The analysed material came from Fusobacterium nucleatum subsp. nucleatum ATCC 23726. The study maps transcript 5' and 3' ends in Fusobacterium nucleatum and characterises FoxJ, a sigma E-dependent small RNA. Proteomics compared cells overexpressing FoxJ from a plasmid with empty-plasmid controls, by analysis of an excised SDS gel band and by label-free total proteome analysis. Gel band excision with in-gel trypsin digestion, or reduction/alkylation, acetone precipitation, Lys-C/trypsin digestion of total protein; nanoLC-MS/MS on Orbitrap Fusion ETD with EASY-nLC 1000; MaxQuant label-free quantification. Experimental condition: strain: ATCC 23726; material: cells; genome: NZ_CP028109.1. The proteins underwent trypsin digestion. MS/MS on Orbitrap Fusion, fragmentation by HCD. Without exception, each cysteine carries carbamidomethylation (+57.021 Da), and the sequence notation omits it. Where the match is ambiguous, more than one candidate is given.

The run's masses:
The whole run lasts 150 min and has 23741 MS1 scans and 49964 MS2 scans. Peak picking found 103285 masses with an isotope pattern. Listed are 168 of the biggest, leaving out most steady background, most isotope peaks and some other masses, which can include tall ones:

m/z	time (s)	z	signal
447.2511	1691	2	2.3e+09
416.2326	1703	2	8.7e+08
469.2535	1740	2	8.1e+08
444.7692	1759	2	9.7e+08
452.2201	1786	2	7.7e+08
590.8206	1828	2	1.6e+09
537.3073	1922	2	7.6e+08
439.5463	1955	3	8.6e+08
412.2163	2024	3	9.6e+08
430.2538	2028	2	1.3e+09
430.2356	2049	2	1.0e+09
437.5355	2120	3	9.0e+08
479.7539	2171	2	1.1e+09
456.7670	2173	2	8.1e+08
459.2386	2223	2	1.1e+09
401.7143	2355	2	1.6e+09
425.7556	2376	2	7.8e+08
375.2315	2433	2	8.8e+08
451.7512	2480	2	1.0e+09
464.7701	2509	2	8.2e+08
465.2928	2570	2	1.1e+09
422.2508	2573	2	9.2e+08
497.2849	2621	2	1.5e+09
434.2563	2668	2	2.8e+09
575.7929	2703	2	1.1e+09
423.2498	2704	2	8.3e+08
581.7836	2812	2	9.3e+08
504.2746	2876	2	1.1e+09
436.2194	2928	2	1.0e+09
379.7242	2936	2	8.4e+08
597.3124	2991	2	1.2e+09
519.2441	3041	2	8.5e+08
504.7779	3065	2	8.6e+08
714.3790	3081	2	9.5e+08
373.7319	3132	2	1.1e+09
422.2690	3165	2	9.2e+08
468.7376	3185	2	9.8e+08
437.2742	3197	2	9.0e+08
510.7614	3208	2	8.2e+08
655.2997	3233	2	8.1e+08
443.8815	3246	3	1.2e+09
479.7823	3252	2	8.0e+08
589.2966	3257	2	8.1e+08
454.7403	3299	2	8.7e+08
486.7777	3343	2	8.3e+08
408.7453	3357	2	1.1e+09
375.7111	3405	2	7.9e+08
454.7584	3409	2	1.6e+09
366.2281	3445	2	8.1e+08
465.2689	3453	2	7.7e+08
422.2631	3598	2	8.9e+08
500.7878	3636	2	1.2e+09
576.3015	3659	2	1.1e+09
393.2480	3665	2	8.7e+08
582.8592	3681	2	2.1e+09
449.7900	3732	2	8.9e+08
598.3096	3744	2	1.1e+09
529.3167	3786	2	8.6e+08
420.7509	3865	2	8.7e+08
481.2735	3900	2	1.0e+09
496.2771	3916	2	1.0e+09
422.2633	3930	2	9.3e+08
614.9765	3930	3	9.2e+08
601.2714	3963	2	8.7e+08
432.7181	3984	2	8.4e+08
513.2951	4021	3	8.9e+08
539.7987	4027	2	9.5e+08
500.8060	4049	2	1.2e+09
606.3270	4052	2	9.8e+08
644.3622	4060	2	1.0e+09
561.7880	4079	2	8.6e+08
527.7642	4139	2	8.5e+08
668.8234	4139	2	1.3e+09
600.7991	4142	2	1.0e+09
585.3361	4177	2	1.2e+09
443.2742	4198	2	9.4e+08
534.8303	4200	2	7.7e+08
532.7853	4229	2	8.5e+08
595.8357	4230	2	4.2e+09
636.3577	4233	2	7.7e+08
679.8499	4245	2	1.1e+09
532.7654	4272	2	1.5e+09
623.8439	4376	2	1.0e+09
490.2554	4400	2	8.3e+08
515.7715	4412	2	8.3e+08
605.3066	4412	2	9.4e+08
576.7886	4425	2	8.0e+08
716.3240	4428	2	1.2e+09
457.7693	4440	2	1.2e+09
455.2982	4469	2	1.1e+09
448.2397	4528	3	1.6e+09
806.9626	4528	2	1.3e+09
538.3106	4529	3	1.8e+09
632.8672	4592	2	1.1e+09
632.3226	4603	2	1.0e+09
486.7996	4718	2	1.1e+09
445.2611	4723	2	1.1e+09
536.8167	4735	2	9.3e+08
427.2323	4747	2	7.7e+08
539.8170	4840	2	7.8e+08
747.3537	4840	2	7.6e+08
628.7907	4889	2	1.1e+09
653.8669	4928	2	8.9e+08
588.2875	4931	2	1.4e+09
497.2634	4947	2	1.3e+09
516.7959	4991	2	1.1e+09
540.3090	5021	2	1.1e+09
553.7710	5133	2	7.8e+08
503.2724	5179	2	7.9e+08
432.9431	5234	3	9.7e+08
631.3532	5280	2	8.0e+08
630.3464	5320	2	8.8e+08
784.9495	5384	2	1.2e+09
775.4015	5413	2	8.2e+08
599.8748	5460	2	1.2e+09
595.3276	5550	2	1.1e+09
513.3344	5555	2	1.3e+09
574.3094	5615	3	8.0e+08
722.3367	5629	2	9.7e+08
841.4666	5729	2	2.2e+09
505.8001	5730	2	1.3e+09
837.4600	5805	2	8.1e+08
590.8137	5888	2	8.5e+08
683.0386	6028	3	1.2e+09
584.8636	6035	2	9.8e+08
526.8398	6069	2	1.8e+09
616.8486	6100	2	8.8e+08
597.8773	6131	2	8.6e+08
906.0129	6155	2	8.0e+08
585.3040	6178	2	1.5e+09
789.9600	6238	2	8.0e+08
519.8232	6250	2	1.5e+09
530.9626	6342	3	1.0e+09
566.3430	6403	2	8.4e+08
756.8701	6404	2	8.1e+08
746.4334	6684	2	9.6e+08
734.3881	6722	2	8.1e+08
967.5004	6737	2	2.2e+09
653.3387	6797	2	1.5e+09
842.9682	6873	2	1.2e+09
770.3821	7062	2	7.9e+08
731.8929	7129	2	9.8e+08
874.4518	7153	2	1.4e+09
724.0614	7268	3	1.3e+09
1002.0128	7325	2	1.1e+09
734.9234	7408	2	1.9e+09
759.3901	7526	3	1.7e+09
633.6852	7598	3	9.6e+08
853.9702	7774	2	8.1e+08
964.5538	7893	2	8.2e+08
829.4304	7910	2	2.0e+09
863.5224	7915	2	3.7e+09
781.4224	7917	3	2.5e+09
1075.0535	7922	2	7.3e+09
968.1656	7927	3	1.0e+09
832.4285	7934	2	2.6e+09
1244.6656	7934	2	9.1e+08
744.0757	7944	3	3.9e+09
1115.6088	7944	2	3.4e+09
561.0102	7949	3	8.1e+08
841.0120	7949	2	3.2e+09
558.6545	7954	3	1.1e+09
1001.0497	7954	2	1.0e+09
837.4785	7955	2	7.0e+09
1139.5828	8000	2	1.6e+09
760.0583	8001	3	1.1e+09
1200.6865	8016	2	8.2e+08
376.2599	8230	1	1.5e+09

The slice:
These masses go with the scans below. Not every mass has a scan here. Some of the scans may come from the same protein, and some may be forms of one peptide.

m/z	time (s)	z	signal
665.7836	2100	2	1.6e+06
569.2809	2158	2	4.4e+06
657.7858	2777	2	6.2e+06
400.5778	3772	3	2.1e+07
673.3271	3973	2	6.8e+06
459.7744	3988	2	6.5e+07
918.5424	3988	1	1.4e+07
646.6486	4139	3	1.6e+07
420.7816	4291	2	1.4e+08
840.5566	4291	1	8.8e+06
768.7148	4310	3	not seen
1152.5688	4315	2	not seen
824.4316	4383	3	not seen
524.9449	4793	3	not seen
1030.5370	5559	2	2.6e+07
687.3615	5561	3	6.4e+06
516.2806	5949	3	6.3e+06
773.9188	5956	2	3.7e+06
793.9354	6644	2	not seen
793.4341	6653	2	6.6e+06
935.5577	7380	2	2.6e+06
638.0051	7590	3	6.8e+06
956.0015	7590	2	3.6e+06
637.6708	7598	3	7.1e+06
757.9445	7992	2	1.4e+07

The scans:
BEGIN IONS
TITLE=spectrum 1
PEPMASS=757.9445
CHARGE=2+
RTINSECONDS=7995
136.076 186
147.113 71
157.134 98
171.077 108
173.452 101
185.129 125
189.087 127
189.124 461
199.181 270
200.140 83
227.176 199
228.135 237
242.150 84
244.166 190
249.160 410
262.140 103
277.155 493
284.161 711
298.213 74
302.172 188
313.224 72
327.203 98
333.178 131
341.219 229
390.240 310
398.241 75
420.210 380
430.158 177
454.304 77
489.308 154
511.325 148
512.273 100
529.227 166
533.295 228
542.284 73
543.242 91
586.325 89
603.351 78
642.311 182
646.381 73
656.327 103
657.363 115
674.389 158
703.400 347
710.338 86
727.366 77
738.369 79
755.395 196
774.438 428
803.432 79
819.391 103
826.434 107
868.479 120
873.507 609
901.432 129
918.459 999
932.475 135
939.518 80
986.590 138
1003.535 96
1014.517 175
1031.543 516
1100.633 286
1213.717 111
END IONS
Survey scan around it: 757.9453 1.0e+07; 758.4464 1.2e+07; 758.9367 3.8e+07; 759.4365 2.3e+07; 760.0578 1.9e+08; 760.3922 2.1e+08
Putative peptide: STLLNIVAGLLSADK
Reliability: very high
Source protein: ABC transporter, ATP-binding protein (HMPREF0397_0843, D5RCA8)
Annotation: {"y1": 147.113, "b2-H2O": 171.077, "b2": 189.087, "int. VAG": 228.135, "int. AGL": 242.150, "y2": 262.140, "b3-H2O": 284.161, "b3": 302.172, "int. NIV": 327.203, "y3": 333.178, "int. LLN": 341.219, "int. NIVA": 398.241, "y4": 420.210, "int. LLNI": 454.304, "b5-NH3": 512.273, "y5": 533.295, "y6": 646.381, "y7": 703.400, "y8": 774.438, "y9": 873.507, "y10": 986.590, "y11": 1100.633, "y12": 1213.717}
Probably co-isolated: YLIVNAEDILAIIG [z=2] - y2 189.124, b2 277.155, b3 390.240, b4 489.308, b5 603.351, b6 674.389, b7 803.432, b8 918.459, b9 1031.543

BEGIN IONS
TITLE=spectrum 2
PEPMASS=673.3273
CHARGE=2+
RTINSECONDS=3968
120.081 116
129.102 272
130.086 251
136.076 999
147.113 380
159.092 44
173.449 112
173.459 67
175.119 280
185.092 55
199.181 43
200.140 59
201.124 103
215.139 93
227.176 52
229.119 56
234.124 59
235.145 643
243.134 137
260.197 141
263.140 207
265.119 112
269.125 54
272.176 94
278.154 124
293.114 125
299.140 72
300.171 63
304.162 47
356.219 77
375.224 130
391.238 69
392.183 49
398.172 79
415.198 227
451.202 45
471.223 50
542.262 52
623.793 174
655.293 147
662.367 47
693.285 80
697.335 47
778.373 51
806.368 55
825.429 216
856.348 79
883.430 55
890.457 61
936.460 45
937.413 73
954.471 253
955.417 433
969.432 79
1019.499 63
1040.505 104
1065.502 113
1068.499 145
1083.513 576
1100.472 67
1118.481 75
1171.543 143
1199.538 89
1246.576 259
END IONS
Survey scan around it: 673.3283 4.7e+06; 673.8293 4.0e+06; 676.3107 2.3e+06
Putative peptide: VYEEYRDLMK
Reliability: very high
Source protein: Uncharacterized protein (HMPREF0397_0309, D5RAS4)
Annotation: {"y1-H2O": 129.102, "y1-NH3": 130.086, "imm(Y)": 136.076, "y1": 147.113, "int. DL-CO": 201.124, "int. DL": 229.119, "a2": 235.145, "b2": 263.140, "int. YE-CO": 265.119, "y2": 278.154, "int. YE": 293.114, "y3": 391.238, "b3": 392.183, "y8²⁺": 542.262, "y9²⁺": 623.793, "y5": 662.367, "y6": 825.429, "y7-H2O": 936.460, "b7-H2O": 937.413, "y7": 954.471, "b7": 955.417, "a8": 1040.505, "y8-H2O": 1065.502, "b8": 1068.499, "y8": 1083.513, "a9": 1171.543, "b9": 1199.538, "y9": 1246.576}

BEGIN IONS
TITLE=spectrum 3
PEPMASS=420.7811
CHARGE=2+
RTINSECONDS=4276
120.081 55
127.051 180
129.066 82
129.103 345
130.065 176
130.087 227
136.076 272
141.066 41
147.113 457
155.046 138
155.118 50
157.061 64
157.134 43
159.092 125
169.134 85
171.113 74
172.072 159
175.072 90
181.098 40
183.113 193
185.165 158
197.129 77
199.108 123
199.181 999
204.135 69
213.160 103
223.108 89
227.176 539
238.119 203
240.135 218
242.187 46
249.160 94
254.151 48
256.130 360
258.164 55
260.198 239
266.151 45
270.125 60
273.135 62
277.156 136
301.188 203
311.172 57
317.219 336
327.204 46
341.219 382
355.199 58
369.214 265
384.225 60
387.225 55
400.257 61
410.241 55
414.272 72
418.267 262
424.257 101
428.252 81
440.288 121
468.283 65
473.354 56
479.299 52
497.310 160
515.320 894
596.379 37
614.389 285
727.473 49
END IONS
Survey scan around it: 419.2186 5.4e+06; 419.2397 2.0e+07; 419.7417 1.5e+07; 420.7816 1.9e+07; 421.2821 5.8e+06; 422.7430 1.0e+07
Putative peptide: ILVPTGLK
Reliability: very high
Source protein: Deoxyuridine 5'-triphosphate nucleotidohydrolase (dut, Q8RER7)
Annotation: {"y1-H2O": 129.103, "y1-NH3": 130.087, "y1": 147.113, "int. VP-CO": 169.134, "int. GL": 171.113, "int. PT-H2O": 181.098, "int. LV-CO": 185.165, "int. VP": 197.129, "int. PT": 199.108, "a2": 199.181, "int. LV": 213.160, "b2": 227.176, "int. PTG-H2O": 238.119, "y2-H2O": 242.187, "y5-H2O²⁺": 249.160, "int. PTG": 256.130, "y5²⁺": 258.164, "y2": 260.198, "y3": 317.219, "int. VPTG": 355.199, "int. PTGL": 369.214, "y4-H2O": 400.257, "y4": 418.267, "y5-H2O": 497.310, "y5": 515.320, "y6-H2O": 596.379, "y6": 614.389, "y7": 727.473}

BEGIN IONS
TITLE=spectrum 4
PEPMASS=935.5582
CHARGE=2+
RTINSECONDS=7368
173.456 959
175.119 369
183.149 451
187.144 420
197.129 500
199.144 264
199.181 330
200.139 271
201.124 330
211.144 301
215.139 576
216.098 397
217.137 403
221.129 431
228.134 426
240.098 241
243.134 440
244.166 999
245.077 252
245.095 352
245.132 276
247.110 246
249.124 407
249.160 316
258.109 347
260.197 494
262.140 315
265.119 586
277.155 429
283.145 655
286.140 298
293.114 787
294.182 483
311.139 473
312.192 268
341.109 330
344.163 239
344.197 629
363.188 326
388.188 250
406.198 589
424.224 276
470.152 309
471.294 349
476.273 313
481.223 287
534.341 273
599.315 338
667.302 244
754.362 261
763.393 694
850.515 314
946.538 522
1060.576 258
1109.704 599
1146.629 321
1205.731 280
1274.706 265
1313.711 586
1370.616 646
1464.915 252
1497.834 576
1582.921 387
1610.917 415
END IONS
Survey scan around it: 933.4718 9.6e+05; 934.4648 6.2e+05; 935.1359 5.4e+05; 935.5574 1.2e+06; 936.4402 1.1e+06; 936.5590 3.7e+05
Putative peptide: EYLLELPLRADIALIK
Reliability: high
Source protein: 3-oxoacid CoA-transferase, A subunit (HMPREF0397_1422, D5RDY7)
Annotation: {"y2": 260.197, "a2": 265.119, "b2": 293.114, "b3-H2O": 388.188, "b3": 406.198, "y10": 1109.704, "b11": 1313.711, "y13": 1464.915, "b13": 1497.834, "a14": 1582.921, "b14": 1610.917}
Probably co-isolated: LTFYLMPM[Oxidation]VHWPESMATYDITDK [z=3] - b2 215.139, y2 262.140, y3 363.188, y4 476.273, y6 754.362, y12 1370.616

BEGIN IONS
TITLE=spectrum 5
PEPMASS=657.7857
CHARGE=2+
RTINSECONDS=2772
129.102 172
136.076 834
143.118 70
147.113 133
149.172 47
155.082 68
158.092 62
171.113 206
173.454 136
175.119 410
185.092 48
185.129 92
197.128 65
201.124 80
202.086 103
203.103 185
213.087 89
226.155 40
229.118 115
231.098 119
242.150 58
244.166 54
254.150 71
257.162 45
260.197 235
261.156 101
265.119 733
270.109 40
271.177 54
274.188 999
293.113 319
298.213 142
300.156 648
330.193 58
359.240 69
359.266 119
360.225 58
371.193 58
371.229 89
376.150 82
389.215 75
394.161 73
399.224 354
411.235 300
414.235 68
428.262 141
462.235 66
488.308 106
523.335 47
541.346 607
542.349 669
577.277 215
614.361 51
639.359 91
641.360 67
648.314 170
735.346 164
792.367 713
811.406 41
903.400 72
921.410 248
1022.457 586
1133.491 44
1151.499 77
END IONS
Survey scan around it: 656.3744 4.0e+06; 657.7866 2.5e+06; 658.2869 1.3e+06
Putative peptide: YETEGSAGMDVR
Reliability: very high
Source protein: Deoxyuridine 5'-triphosphate nucleotidohydrolase (dut, Q8RER7)
Annotation: {"imm(Y)": 136.076, "y1-NH3": 158.092, "y1": 175.119, "int. ET-CO": 203.103, "int. ET-H2O": 213.087, "int. ET": 231.098, "y2-NH3": 257.162, "a2": 265.119, "y2": 274.188, "b2": 293.113, "b3-H2O": 376.150, "y3": 389.215, "b3": 394.161, "y5": 577.277, "y6": 648.314, "y7": 735.346, "y8": 792.367, "y9-H2O": 903.400, "y9": 921.410, "y10": 1022.457, "y11-H2O": 1133.491, "y11": 1151.499}

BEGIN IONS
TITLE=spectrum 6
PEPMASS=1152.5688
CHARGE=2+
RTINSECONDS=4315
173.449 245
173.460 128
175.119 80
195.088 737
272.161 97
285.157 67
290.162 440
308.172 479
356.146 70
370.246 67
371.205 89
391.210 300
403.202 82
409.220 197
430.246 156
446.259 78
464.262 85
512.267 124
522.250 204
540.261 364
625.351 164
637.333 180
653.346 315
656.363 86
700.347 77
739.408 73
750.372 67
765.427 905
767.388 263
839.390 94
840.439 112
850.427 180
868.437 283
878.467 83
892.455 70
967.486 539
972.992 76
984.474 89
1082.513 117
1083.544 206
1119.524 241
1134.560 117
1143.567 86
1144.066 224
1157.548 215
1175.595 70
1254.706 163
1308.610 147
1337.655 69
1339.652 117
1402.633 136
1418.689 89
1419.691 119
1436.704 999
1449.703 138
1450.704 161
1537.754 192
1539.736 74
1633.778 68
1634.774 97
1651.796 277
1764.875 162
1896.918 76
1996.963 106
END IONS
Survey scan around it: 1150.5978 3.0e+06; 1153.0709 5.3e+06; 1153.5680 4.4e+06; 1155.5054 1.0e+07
Putative peptide: HGITMLNTPGTVDSDYRGELK
Reliability: very high
Source protein: Deoxyuridine 5'-triphosphate nucleotidohydrolase (dut, Q8RER7)
Annotation: {"b2": 195.088, "int. GIT": 272.161, "b3-H2O": 290.162, "b3": 308.172, "b4-H2O": 391.210, "int. GITM": 403.202, "b4": 409.220, "y4": 446.259, "a5": 512.267, "b5-H2O": 522.250, "b5": 540.261, "a6": 625.351, "b6": 653.346, "y6": 765.427, "b7": 767.388, "a8": 840.439, "b8-H2O": 850.427, "b8": 868.437, "y8": 967.486, "y9": 1082.513, "precursor-H2O²⁺": 1143.567, "precursor-NH3²⁺": 1144.066, "b13": 1337.655, "y12": 1339.652, "y13-H2O": 1418.689, "y13-NH3": 1419.691, "y13": 1436.704, "y14": 1537.754, "y15-H2O": 1633.778, "y15-NH3": 1634.774, "y15": 1651.796, "y16": 1764.875, "y18": 1996.963}

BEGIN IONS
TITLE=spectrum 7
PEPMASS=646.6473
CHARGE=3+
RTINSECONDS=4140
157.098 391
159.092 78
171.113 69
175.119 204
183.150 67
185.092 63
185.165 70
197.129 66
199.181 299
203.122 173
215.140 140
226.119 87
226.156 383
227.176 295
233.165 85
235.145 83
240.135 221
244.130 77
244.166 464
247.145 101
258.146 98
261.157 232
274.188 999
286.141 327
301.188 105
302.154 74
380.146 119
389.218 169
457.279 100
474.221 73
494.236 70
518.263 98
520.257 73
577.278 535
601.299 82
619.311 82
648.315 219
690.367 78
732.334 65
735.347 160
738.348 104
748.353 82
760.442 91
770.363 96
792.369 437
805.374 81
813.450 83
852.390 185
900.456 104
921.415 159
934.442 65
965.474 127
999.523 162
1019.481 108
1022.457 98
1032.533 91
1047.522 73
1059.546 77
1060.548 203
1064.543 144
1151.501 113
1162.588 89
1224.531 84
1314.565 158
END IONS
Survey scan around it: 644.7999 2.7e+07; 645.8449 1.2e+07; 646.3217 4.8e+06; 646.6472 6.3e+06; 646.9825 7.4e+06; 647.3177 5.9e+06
Compared with scan 5, the neutral mass is about 623.36 Da heavier. Shared peaks include that scan's y3, y5, y6, y7, y8, y9, y10 and y11.
Putative peptide: GVELPKYETEGSAGMDVR
Reliability: very high
Source protein: Deoxyuridine 5'-triphosphate nucleotidohydrolase (dut, Q8RER7)
Annotation: {"b2": 157.098, "y1": 175.119, "int. PK": 226.156, "a3": 258.146, "y2": 274.188, "b3": 286.141, "y3": 389.218, "int. PKYE": 518.263, "y4": 520.257, "y5": 577.278, "int. PKYET": 619.311, "y6": 648.315, "y7": 735.347, "int. PKYETE": 748.353, "y14²⁺": 770.363, "y8": 792.369, "y9": 921.415, "b9-H2O": 999.523, "y10": 1022.457, "y11": 1151.501, "y12": 1314.565}
Probably co-isolated: ILVINCGSSSLK [z=2] - b2 227.176, y7 738.348, y8 852.390, y9 965.474, y10 1064.543

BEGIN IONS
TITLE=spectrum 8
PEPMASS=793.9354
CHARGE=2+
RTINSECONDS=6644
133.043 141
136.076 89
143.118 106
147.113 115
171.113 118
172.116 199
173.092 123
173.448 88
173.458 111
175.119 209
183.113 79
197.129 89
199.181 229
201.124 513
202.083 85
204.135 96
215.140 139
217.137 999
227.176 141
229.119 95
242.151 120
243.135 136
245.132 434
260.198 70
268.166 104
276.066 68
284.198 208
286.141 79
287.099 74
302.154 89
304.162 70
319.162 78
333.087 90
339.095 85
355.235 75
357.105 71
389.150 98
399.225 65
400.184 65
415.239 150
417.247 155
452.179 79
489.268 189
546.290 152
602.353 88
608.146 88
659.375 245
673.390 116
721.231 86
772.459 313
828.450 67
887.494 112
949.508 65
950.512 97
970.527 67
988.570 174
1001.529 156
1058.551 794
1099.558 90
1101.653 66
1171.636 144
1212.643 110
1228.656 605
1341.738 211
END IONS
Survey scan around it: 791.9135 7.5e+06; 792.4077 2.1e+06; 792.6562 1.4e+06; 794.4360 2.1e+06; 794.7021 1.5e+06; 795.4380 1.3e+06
Putative peptide: MIIGIGNDIIEIER as its M+1 isotope
Reliability: very high
Source protein: Holo-[acyl-carrier-protein] synthase (acpS, Q8RDZ7)
Annotation: {"int. IG-CO": 143.118, "int. IG": 171.113, "y1": 175.119, "int. II-CO": 199.181, "int. DI-CO": 201.124, "int. IE-CO": 215.140, "a2": 217.137, "int. II": 227.176, "int. DI": 229.119, "int. IE": 243.135, "b2": 245.132, "int. IIG": 284.198, "int. GND": 287.099, "y2": 304.162, "int. IGND": 400.184, "b4": 415.239, "y3": 417.247, "y4": 546.290, "y5": 659.375, "y6": 772.459, "y7": 887.494, "y8": 1001.529, "y9": 1058.551, "y10": 1171.636, "y11": 1228.656, "y12": 1341.738}

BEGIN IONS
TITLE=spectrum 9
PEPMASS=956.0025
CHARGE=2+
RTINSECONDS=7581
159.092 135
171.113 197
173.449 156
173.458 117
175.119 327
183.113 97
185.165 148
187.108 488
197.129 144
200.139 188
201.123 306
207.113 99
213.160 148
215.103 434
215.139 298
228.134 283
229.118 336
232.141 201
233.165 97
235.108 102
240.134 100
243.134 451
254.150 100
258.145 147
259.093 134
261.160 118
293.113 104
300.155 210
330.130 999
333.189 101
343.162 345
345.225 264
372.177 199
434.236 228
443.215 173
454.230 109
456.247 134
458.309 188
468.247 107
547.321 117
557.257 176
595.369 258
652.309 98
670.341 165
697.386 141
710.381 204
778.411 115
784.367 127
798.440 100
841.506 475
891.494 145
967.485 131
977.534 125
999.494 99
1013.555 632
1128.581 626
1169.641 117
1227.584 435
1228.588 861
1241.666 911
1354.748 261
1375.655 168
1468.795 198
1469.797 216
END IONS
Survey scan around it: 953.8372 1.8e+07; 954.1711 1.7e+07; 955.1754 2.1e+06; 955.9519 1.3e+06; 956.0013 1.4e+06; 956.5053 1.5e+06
Putative peptide: DVDLNILDGDFVHIIGR
Reliability: very high
Source protein: ABC transporter, ATP-binding protein (HMPREF0397_0843, D5RCA8)
Annotation: {"int. IG": 171.113, "y1": 175.119, "a2": 187.108, "int. LN-CO": 200.139, "int. DL-CO": 201.123, "b2": 215.103, "int. LN": 228.134, "int. DL": 229.118, "y2": 232.141, "b3": 330.130, "int. DLN": 343.162, "y3": 345.225, "b4": 443.215, "int. DLNI": 456.247, "y4": 458.309, "b5": 557.257, "y5": 595.369, "b6": 670.341, "y7": 841.506, "y9": 1013.555, "y10": 1128.581, "y11": 1241.666, "y12": 1354.748, "y13": 1468.795, "y13 M+1": 1469.797}
Probably co-isolated: LEEYFPMYALFQSDR [z=2] - b2 243.134, b3 372.177, y5 652.309, y8 999.494, y10 1227.584

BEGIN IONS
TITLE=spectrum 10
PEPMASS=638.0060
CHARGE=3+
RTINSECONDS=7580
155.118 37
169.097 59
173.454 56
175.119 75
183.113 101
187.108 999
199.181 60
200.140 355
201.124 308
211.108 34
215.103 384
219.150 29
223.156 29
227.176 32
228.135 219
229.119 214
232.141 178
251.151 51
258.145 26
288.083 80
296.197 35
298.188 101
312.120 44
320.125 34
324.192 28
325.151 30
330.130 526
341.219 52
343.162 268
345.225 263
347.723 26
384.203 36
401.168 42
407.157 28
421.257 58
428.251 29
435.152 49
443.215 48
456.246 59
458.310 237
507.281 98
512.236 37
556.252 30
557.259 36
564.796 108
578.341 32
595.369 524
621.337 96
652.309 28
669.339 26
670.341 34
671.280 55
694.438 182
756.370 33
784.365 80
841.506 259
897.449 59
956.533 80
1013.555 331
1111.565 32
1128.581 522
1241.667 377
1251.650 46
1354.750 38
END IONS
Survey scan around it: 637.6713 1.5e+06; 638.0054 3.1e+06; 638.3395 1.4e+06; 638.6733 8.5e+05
Putative peptide: DVDLNILDGDFVHIIGR as its M+1 isotope
Reliability: high
Source protein: ABC transporter, ATP-binding protein (HMPREF0397_0843, D5RCA8)
Annotation: {"y1": 175.119, "a2": 187.108, "int. IL-CO": 199.181, "int. LN-CO": 200.140, "int. DL-CO": 201.124, "b2": 215.103, "int. HI-CO": 223.156, "int. IL": 227.176, "int. LN": 228.135, "int. DL": 229.119, "y2": 232.141, "int. HI": 251.151, "int. DGD": 288.083, "y5²⁺": 298.188, "b3-H2O": 312.120, "int. GDF": 320.125, "b3": 330.130, "int. LNI": 341.219, "int. DLN": 343.162, "y3": 345.225, "y6²⁺": 347.723, "int. FVH": 384.203, "int. LDGD": 401.168, "y7²⁺": 421.257, "int. DGDF": 435.152, "b4": 443.215, "int. DLNI": 456.246, "y4": 458.310, "y9²⁺": 507.281, "b5": 557.259, "y10²⁺": 564.796, "y5-NH3": 578.341, "y5": 595.369, "y11²⁺": 621.337, "b6": 670.341, "y6": 694.438, "y7": 841.506, "y8": 956.533, "y9": 1013.555, "y10-NH3": 1111.565, "y10": 1128.581, "y11": 1241.667, "y12": 1354.750}

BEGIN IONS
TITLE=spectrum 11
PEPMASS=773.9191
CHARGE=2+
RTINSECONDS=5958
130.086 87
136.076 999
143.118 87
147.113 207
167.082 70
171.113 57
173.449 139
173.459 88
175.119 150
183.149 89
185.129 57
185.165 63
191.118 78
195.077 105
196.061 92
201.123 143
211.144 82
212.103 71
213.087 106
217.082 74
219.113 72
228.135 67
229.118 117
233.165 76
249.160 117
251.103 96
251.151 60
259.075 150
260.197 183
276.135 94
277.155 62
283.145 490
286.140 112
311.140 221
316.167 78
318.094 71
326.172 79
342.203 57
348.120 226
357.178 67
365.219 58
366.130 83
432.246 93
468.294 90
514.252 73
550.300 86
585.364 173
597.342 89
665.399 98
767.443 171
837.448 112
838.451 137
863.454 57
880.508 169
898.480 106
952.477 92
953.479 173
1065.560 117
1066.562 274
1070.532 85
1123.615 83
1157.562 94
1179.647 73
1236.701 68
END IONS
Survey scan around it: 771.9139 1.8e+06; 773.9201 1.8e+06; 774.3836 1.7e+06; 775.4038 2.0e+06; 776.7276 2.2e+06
Putative peptide: YFLNELGLEHLAK
Reliability: very high
Source protein: ABC transporter, ATP-binding protein (HMPREF0397_0843, D5RCA8)
Annotation: {"y1-NH3": 130.086, "imm(Y)": 136.076, "y1": 147.113, "y2-NH3": 201.123, "a2": 283.145, "b2": 311.140, "int. LNE": 357.178, "y4": 468.294, "y5": 597.342, "y7": 767.443, "y10": 1123.615, "y11": 1236.701}
Probably co-isolated: AFGLSGDGLYLYNR [z=2] - y1 175.119, b2 219.113, b3 276.135, y7 898.480, y9 1070.532, y10 1157.562

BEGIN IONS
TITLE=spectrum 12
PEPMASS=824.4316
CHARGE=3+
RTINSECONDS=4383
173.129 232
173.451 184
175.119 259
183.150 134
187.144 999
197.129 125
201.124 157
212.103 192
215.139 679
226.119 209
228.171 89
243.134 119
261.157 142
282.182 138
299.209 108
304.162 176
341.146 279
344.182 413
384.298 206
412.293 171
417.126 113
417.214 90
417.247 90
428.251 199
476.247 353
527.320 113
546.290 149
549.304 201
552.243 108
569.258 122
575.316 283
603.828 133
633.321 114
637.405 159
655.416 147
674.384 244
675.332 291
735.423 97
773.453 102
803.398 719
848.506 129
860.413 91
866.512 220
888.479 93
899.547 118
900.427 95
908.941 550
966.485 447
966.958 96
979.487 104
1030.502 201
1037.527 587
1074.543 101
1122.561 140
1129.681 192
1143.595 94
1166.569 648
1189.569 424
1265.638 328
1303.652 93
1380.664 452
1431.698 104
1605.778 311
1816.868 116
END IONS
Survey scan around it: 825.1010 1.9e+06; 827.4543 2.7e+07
Putative peptide: unassigned

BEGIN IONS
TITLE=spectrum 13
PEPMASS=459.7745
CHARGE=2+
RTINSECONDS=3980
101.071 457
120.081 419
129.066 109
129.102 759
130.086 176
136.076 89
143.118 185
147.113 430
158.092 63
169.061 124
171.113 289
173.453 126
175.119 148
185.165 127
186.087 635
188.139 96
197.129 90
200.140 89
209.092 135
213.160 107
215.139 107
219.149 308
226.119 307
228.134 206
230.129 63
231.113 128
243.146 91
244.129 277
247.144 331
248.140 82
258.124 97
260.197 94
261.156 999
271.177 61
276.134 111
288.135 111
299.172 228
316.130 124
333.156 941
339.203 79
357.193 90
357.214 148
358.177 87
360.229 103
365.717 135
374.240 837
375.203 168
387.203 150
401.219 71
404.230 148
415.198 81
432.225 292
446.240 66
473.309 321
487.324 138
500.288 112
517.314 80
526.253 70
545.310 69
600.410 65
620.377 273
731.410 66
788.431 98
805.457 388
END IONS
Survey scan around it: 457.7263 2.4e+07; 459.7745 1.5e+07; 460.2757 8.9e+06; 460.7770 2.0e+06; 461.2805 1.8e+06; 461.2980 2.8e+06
Putative peptide: IGQFVLNK
Reliability: very high
Source protein: Deoxyuridine 5'-triphosphate nucleotidohydrolase (dut, Q8RER7)
Annotation: {"imm(Q)": 101.071, "imm(F)": 120.081, "y1-H2O": 129.102, "y1-NH3": 130.086, "a2": 143.118, "y1": 147.113, "b2": 171.113, "y2-H2O": 243.146, "y2-NH3": 244.129, "y2": 261.156, "a3": 271.177, "b3": 299.172, "int. GQF": 333.156, "y3-NH3": 357.214, "int. FVL": 360.229, "y3": 374.240, "int. QFV": 375.203, "int. GQFV": 432.225, "b4": 446.240, "y4": 473.309, "a5": 517.314, "b5": 545.310, "y5": 620.377, "y6-NH3": 731.410, "y7-NH3": 788.431, "y7": 805.457}

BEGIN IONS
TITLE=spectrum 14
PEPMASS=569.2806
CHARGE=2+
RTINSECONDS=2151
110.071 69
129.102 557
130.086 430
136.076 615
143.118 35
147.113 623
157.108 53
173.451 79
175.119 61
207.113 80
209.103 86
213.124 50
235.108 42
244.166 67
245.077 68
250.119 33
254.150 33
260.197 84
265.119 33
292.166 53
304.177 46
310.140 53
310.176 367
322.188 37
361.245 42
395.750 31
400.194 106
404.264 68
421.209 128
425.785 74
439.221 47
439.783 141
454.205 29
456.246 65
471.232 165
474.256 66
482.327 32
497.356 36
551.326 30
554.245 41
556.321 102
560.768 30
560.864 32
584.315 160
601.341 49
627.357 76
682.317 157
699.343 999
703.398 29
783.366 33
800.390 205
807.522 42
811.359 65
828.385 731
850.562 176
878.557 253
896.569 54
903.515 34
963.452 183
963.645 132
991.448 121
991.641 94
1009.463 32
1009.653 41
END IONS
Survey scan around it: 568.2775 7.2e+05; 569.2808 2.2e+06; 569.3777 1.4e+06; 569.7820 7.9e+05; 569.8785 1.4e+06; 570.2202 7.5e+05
Putative peptide: RNEAIDEYK
Reliability: very high
Source protein: Uncharacterized protein (HMPREF0397_0309, D5RAS4)
Annotation: {"y1-H2O": 129.102, "y1-NH3": 130.086, "imm(Y)": 136.076, "y1": 147.113, "int. DE": 245.077, "y2-H2O": 292.166, "y2": 310.176, "b3": 400.194, "y3-H2O": 421.209, "y3": 439.221, "b4-NH3": 454.205, "b4": 471.232, "y4": 554.245, "a5": 556.321, "precursor-NH3²⁺": 560.768, "b5": 584.315, "b6-NH3": 682.317, "b6": 699.343, "a7": 800.390, "b7-NH3": 811.359, "b7": 828.385, "a8": 963.452, "b8": 991.448}
Probably co-isolated: KIVRPVNAIK [z=2] - y2 260.197, b4 497.356, b7 807.522, b8 878.557, y8 896.569, b9 991.641, y9 1009.653

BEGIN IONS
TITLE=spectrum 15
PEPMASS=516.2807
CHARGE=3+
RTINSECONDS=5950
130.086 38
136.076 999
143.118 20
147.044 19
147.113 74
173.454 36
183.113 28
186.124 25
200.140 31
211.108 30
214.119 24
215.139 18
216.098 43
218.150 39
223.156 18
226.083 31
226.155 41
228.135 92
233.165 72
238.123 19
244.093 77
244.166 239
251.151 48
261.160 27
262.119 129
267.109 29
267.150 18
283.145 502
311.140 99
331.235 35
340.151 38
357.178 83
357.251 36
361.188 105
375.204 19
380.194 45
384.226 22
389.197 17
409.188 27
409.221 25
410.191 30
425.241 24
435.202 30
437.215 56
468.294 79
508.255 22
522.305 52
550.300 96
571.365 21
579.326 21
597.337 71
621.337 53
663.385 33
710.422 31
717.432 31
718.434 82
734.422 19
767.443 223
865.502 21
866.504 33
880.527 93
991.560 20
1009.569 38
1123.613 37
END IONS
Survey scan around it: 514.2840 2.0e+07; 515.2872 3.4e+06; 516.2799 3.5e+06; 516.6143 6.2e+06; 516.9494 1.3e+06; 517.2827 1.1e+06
The same neutral mass as scan 11, at another charge and at about the same time. Recurring here: that scan's b2, y1, y4, y5, y7 and y10.
Putative peptide: YFLNELGLEHLAK
Reliability: very high
Source protein: ABC transporter, ATP-binding protein (HMPREF0397_0843, D5RCA8)
Annotation: {"y1-NH3": 130.086, "imm(Y)": 136.076, "y1": 147.113, "y2-H2O": 200.140, "int. NE-CO": 216.098, "y2": 218.150, "int. HL-CO": 223.156, "int. NE-H2O": 226.083, "int. LN": 228.135, "int. FL-CO": 233.165, "int. NE": 244.093, "int. HL": 251.151, "int. FL": 261.160, "int. EH": 267.109, "a2": 283.145, "b2": 311.140, "y3": 331.235, "int. LNE": 357.178, "int. FLN": 375.204, "int. LEH": 380.194, "y7²⁺": 384.226, "int. GLEH": 437.215, "y4": 468.294, "y5-H2O": 579.326, "y5": 597.337, "y6": 710.422, "y7": 767.443, "y8": 880.527, "y9-H2O": 991.560, "y9": 1009.569, "y10": 1123.613}

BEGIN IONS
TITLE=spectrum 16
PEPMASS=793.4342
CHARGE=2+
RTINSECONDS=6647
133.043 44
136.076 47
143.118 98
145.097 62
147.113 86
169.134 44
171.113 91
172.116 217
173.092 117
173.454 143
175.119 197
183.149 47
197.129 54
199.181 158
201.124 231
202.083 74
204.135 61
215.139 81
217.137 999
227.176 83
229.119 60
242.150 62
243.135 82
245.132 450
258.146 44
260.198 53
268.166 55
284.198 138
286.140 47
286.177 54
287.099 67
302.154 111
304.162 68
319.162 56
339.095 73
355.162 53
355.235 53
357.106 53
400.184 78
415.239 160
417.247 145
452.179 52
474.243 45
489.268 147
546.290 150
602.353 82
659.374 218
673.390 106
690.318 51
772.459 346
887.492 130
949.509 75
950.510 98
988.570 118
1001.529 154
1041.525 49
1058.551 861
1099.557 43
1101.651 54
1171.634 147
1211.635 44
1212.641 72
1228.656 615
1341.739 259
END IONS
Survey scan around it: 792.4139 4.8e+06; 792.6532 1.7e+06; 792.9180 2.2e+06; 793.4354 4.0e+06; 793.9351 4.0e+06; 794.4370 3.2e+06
Putative peptide: MIIGIGNDIIEIER
Reliability: very high
Source protein: Holo-[acyl-carrier-protein] synthase (acpS, Q8RDZ7)
Annotation: {"int. IG-CO": 143.118, "int. IG": 171.113, "y1": 175.119, "int. II-CO": 199.181, "int. DI-CO": 201.124, "int. IE-CO": 215.139, "a2": 217.137, "int. II": 227.176, "int. DI": 229.119, "int. IE": 243.135, "b2": 245.132, "int. IIG": 284.198, "int. GND": 287.099, "y2": 304.162, "int. IGND": 400.184, "b4": 415.239, "y3": 417.247, "y4": 546.290, "y5": 659.374, "y6": 772.459, "y7": 887.492, "y8": 1001.529, "y9-NH3": 1041.525, "y9": 1058.551, "y10": 1171.634, "y11-NH3": 1211.635, "y11": 1228.656, "y12": 1341.739}

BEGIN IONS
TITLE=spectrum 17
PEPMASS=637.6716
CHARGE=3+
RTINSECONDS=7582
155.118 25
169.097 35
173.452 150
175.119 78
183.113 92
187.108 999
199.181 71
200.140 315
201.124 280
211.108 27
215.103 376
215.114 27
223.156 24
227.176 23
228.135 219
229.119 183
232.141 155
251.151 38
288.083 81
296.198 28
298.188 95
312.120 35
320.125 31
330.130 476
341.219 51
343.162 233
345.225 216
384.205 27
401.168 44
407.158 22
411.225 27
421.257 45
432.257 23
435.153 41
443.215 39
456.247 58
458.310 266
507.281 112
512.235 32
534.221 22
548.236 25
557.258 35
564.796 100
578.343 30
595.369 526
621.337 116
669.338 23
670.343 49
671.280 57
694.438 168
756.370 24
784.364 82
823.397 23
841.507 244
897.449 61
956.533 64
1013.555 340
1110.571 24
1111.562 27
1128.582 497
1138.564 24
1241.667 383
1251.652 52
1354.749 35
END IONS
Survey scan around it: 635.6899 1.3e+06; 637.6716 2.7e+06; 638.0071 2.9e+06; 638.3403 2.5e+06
Same neutral mass as scan 9, in a different charge state and at about the same time. The peaks in common include that scan's y3, y4, y5, y7, y9, y10, y11 and y12.
Putative peptide: DVDLNILDGDFVHIIGR
Reliability: very high
Source protein: ABC transporter, ATP-binding protein (HMPREF0397_0843, D5RCA8)
Annotation: {"y1": 175.119, "a2": 187.108, "int. IL-CO": 199.181, "int. LN-CO": 200.140, "int. DL-CO": 201.124, "b2": 215.103, "y2-NH3": 215.114, "int. HI-CO": 223.156, "int. IL": 227.176, "int. LN": 228.135, "int. DL": 229.119, "y2": 232.141, "int. HI": 251.151, "int. DGD": 288.083, "y5²⁺": 298.188, "b3-H2O": 312.120, "int. GDF": 320.125, "b3": 330.130, "int. LNI": 341.219, "int. DLN": 343.162, "y3": 345.225, "int. FVH": 384.205, "int. LDGD": 401.168, "y7²⁺": 421.257, "int. DGDF": 435.153, "b4": 443.215, "int. DLNI": 456.247, "y4": 458.310, "y9²⁺": 507.281, "b5": 557.258, "y10²⁺": 564.796, "y5-NH3": 578.343, "y5": 595.369, "y11²⁺": 621.337, "b6": 670.343, "y6": 694.438, "y7": 841.507, "y8": 956.533, "y9": 1013.555, "y10-H2O": 1110.571, "y10-NH3": 1111.562, "y10": 1128.582, "y11": 1241.667, "y12": 1354.749}

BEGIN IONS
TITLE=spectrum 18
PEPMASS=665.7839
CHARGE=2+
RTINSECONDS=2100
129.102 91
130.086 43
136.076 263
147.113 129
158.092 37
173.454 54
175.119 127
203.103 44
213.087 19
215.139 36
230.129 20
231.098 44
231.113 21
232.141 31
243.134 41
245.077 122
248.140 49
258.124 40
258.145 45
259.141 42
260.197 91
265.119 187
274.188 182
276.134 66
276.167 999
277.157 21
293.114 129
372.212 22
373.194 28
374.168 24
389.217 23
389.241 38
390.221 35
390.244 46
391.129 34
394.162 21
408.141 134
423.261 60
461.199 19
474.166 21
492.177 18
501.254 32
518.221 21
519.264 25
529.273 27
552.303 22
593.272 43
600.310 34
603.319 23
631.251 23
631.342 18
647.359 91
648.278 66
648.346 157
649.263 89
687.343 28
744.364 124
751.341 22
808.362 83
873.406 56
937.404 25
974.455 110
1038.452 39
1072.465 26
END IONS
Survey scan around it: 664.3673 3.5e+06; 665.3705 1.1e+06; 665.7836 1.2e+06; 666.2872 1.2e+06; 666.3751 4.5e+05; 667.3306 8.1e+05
Compared with scan 5, the neutral mass is about 16.00 Da heavier. The peaks in common include that scan's b2, b3, y1, y2 and y3. Moved by the same mass: scan 5's y5 to 593.272, y7 to 751.341, y8 to 808.362, y9 to 937.404, y10 to 1038.452.
Putative peptide: YETEGSAGM[Oxidation]DVR
Reliability: very high
Source protein: Deoxyuridine 5'-triphosphate nucleotidohydrolase (dut, Q8RER7)
Annotation: {"imm(Y)": 136.076, "y1-NH3": 158.092, "y1": 175.119, "a2": 265.119, "y2": 274.188, "b2": 293.114, "y3": 389.217, "int. AGM[Oxidation]D": 391.129, "b3": 394.162, "y5-CH4SO": 529.273, "y5": 593.272, "y6-CH4SO": 600.310, "y7-CH4SO": 687.343, "y8-CH4SO": 744.364, "y7": 751.341, "y8": 808.362, "y9-CH4SO": 873.406, "y9": 937.404, "y10-CH4SO": 974.455, "y10": 1038.452}

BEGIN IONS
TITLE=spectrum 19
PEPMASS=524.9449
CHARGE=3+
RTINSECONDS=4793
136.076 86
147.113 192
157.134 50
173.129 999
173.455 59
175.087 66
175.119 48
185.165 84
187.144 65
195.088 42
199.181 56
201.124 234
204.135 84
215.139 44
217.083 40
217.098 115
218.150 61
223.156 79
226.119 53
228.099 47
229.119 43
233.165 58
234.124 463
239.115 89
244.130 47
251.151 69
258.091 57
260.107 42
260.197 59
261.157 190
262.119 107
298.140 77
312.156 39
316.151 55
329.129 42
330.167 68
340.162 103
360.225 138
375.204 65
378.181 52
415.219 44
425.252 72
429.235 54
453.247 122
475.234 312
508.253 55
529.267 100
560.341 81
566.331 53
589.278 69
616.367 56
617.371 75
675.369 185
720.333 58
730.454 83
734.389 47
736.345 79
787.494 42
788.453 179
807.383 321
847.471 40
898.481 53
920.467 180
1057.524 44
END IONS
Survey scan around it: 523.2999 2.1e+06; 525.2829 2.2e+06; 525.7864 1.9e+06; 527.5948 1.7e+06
Putative peptide: SLITTHIAFNPCAK
Reliability: very high
Source protein: 3-oxoacid CoA-transferase, A subunit (HMPREF0397_1422, D5RDY7)
Annotation: {"y1": 147.113, "a2": 173.129, "b2": 201.124, "y2": 218.150, "int. PCA": 329.129, "int. TTH": 340.162, "y3": 378.181, "int. ITTH": 453.247, "y4": 475.234, "y9²⁺": 529.267, "y5": 589.278, "y13-H2O²⁺": 734.389, "y6": 736.345, "y7": 807.383, "y8": 920.467, "y9": 1057.524}

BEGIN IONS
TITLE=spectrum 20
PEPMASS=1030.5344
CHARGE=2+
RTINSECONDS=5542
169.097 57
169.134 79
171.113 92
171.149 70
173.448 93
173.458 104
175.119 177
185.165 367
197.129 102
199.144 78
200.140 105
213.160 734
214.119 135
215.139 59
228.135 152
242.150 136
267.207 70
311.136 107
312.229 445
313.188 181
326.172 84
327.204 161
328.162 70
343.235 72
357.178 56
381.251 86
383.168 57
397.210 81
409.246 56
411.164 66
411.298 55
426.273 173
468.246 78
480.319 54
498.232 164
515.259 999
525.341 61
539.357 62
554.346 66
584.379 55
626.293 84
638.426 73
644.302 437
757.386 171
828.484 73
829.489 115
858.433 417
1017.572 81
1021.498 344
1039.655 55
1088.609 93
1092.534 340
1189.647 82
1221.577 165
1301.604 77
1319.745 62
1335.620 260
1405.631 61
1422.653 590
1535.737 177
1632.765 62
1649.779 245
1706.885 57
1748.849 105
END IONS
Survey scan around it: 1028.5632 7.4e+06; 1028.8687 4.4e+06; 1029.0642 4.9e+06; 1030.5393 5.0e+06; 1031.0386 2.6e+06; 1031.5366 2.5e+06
Putative peptide: VIVVNLSNEAYTIEPNER
Reliability: very high
Source protein: Deoxyuridine 5'-triphosphate nucleotidohydrolase (dut, Q8RER7)
Annotation: {"int. VV-CO": 171.149, "y1": 175.119, "a2": 185.165, "int. TI-H2O": 197.129, "int. VV": 199.144, "int. NL-CO": 200.140, "b2": 213.160, "int. VN": 214.119, "int. TI": 215.139, "int. NL": 228.135, "b3": 312.229, "int. VVN": 313.188, "int. VNL": 327.204, "b4": 411.298, "int. IVVN": 426.273, "y4-NH3": 498.232, "y4": 515.259, "b5": 525.341, "y5-H2O": 626.293, "b6": 638.426, "y5": 644.302, "y6": 757.386, "y7": 858.433, "y8": 1021.498, "y9": 1092.534, "y10": 1221.577, "y11": 1335.620, "y12-NH3": 1405.631, "y12": 1422.653, "y13": 1535.737, "y14-NH3": 1632.765, "y14": 1649.779, "y15": 1748.849}

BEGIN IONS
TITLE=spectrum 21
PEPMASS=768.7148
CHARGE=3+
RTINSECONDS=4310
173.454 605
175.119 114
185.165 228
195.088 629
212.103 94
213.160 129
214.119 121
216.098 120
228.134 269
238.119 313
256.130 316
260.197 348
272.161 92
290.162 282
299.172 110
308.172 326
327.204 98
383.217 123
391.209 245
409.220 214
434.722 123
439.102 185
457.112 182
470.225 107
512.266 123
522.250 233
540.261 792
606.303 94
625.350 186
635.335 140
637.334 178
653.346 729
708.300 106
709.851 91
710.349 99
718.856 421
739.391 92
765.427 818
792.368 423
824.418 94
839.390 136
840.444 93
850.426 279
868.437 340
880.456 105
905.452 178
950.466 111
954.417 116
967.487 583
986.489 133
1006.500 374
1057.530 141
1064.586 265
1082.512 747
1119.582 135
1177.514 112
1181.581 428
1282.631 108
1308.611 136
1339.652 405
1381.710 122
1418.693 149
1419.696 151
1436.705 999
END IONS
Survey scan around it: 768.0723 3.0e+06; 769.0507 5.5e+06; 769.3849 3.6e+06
The same neutral mass as scan 6, at another charge and at about the same time. Shared peaks include that scan's b5, b6, b8, y6, y8, y9, y12 and y13.
Putative peptide: HGITMLNTPGTVDSDYRGELK
Reliability: very high
Source protein: Deoxyuridine 5'-triphosphate nucleotidohydrolase (dut, Q8RER7)
Annotation: {"b2": 195.088, "int. NT": 216.098, "int. LN": 228.134, "int. TPG-H2O": 238.119, "int. TPG": 256.130, "y2": 260.197, "int. GIT": 272.161, "b3-H2O": 290.162, "b3": 308.172, "y6²⁺": 383.217, "b4-H2O": 391.209, "b4": 409.220, "b8²⁺": 434.722, "int. PGTVD": 470.225, "a5": 512.266, "b5-H2O": 522.250, "b5": 540.261, "a6": 625.350, "b6-H2O": 635.335, "b6": 653.346, "y13-H2O²⁺": 709.851, "y13-NH3²⁺": 710.349, "y13²⁺": 718.856, "y6": 765.427, "a8": 840.444, "b8-H2O": 850.426, "b8": 868.437, "y7": 880.456, "y8-NH3": 950.466, "y8": 967.487, "y9": 1082.512, "y10": 1181.581, "y11": 1282.631, "y12": 1339.652, "y13-H2O": 1418.693, "y13-H2O M+1": 1419.696, "y13": 1436.705}

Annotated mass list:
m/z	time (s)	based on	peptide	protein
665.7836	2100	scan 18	YETEGSAGM[Oxidation]DVR	dut
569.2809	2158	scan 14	RNEAIDEYK	Uncharacterized protein (D5RAS4)
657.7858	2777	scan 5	YETEGSAGMDVR	dut
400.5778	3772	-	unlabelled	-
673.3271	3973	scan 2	VYEEYRDLMK	Uncharacterized protein (D5RAS4)
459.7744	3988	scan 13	IGQFVLNK	dut
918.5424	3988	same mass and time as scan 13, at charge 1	IGQFVLNK	dut
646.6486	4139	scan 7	GVELPKYETEGSAGMDVR	dut
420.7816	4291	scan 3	ILVPTGLK	dut
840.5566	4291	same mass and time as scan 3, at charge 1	ILVPTGLK	dut
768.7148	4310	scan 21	HGITMLNTPGTVDSDYRGELK	dut
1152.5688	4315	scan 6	HGITMLNTPGTVDSDYRGELK	dut
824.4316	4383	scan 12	unlabelled	-
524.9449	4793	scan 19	SLITTHIAFNPCAK	3-oxoacid CoA-transferase, A subunit (D5RDY7)
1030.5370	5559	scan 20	VIVVNLSNEAYTIEPNER	dut
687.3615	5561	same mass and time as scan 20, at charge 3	VIVVNLSNEAYTIEPNER	dut
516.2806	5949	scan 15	YFLNELGLEHLAK	ABC transporter, ATP-binding protein (D5RCA8)
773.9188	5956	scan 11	YFLNELGLEHLAK	ABC transporter, ATP-binding protein (D5RCA8)
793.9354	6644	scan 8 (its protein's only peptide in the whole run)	MIIGIGNDIIEIER as its M+1 isotope	acpS (rests on one peptide)
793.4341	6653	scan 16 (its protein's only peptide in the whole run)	MIIGIGNDIIEIER	acpS (rests on one peptide)
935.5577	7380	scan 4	EYLLELPLRADIALIK	3-oxoacid CoA-transferase, A subunit (D5RDY7)
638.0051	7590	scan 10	DVDLNILDGDFVHIIGR as its M+1 isotope	ABC transporter, ATP-binding protein (D5RCA8)
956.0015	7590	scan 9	DVDLNILDGDFVHIIGR	ABC transporter, ATP-binding protein (D5RCA8)
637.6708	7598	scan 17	DVDLNILDGDFVHIIGR	ABC transporter, ATP-binding protein (D5RCA8)
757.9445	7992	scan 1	STLLNIVAGLLSADK	ABC transporter, ATP-binding protein (D5RCA8)

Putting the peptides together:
- Scans 1, 9, 10, 11, 15 and 17: 3 peptides of ABC transporter, ATP-binding protein (HMPREF0397_0843, D5RCA8). These scans cover residues 23-39, 45-59 and 123-135 of its 223 residues.
- Scans 2 and 14: 2 peptides of Uncharacterized protein (HMPREF0397_0309, D5RAS4). These scans cover residues 64-72 and 162-171 of its 212 residues.
- Scans 3, 5, 6, 7, 13, 18, 20 and 21: 6 peptides of Deoxyuridine 5'-triphosphate nucleotidohydrolase (dut, Q8RER7). These scans cover residues 13-30, 45-52 and 73-119 of its 146 residues.
- Scans 4 and 19: 2 peptides of 3-oxoacid CoA-transferase, A subunit (HMPREF0397_1422, D5RDY7). These scans cover residues 72-85 and 140-155 of its 239 residues.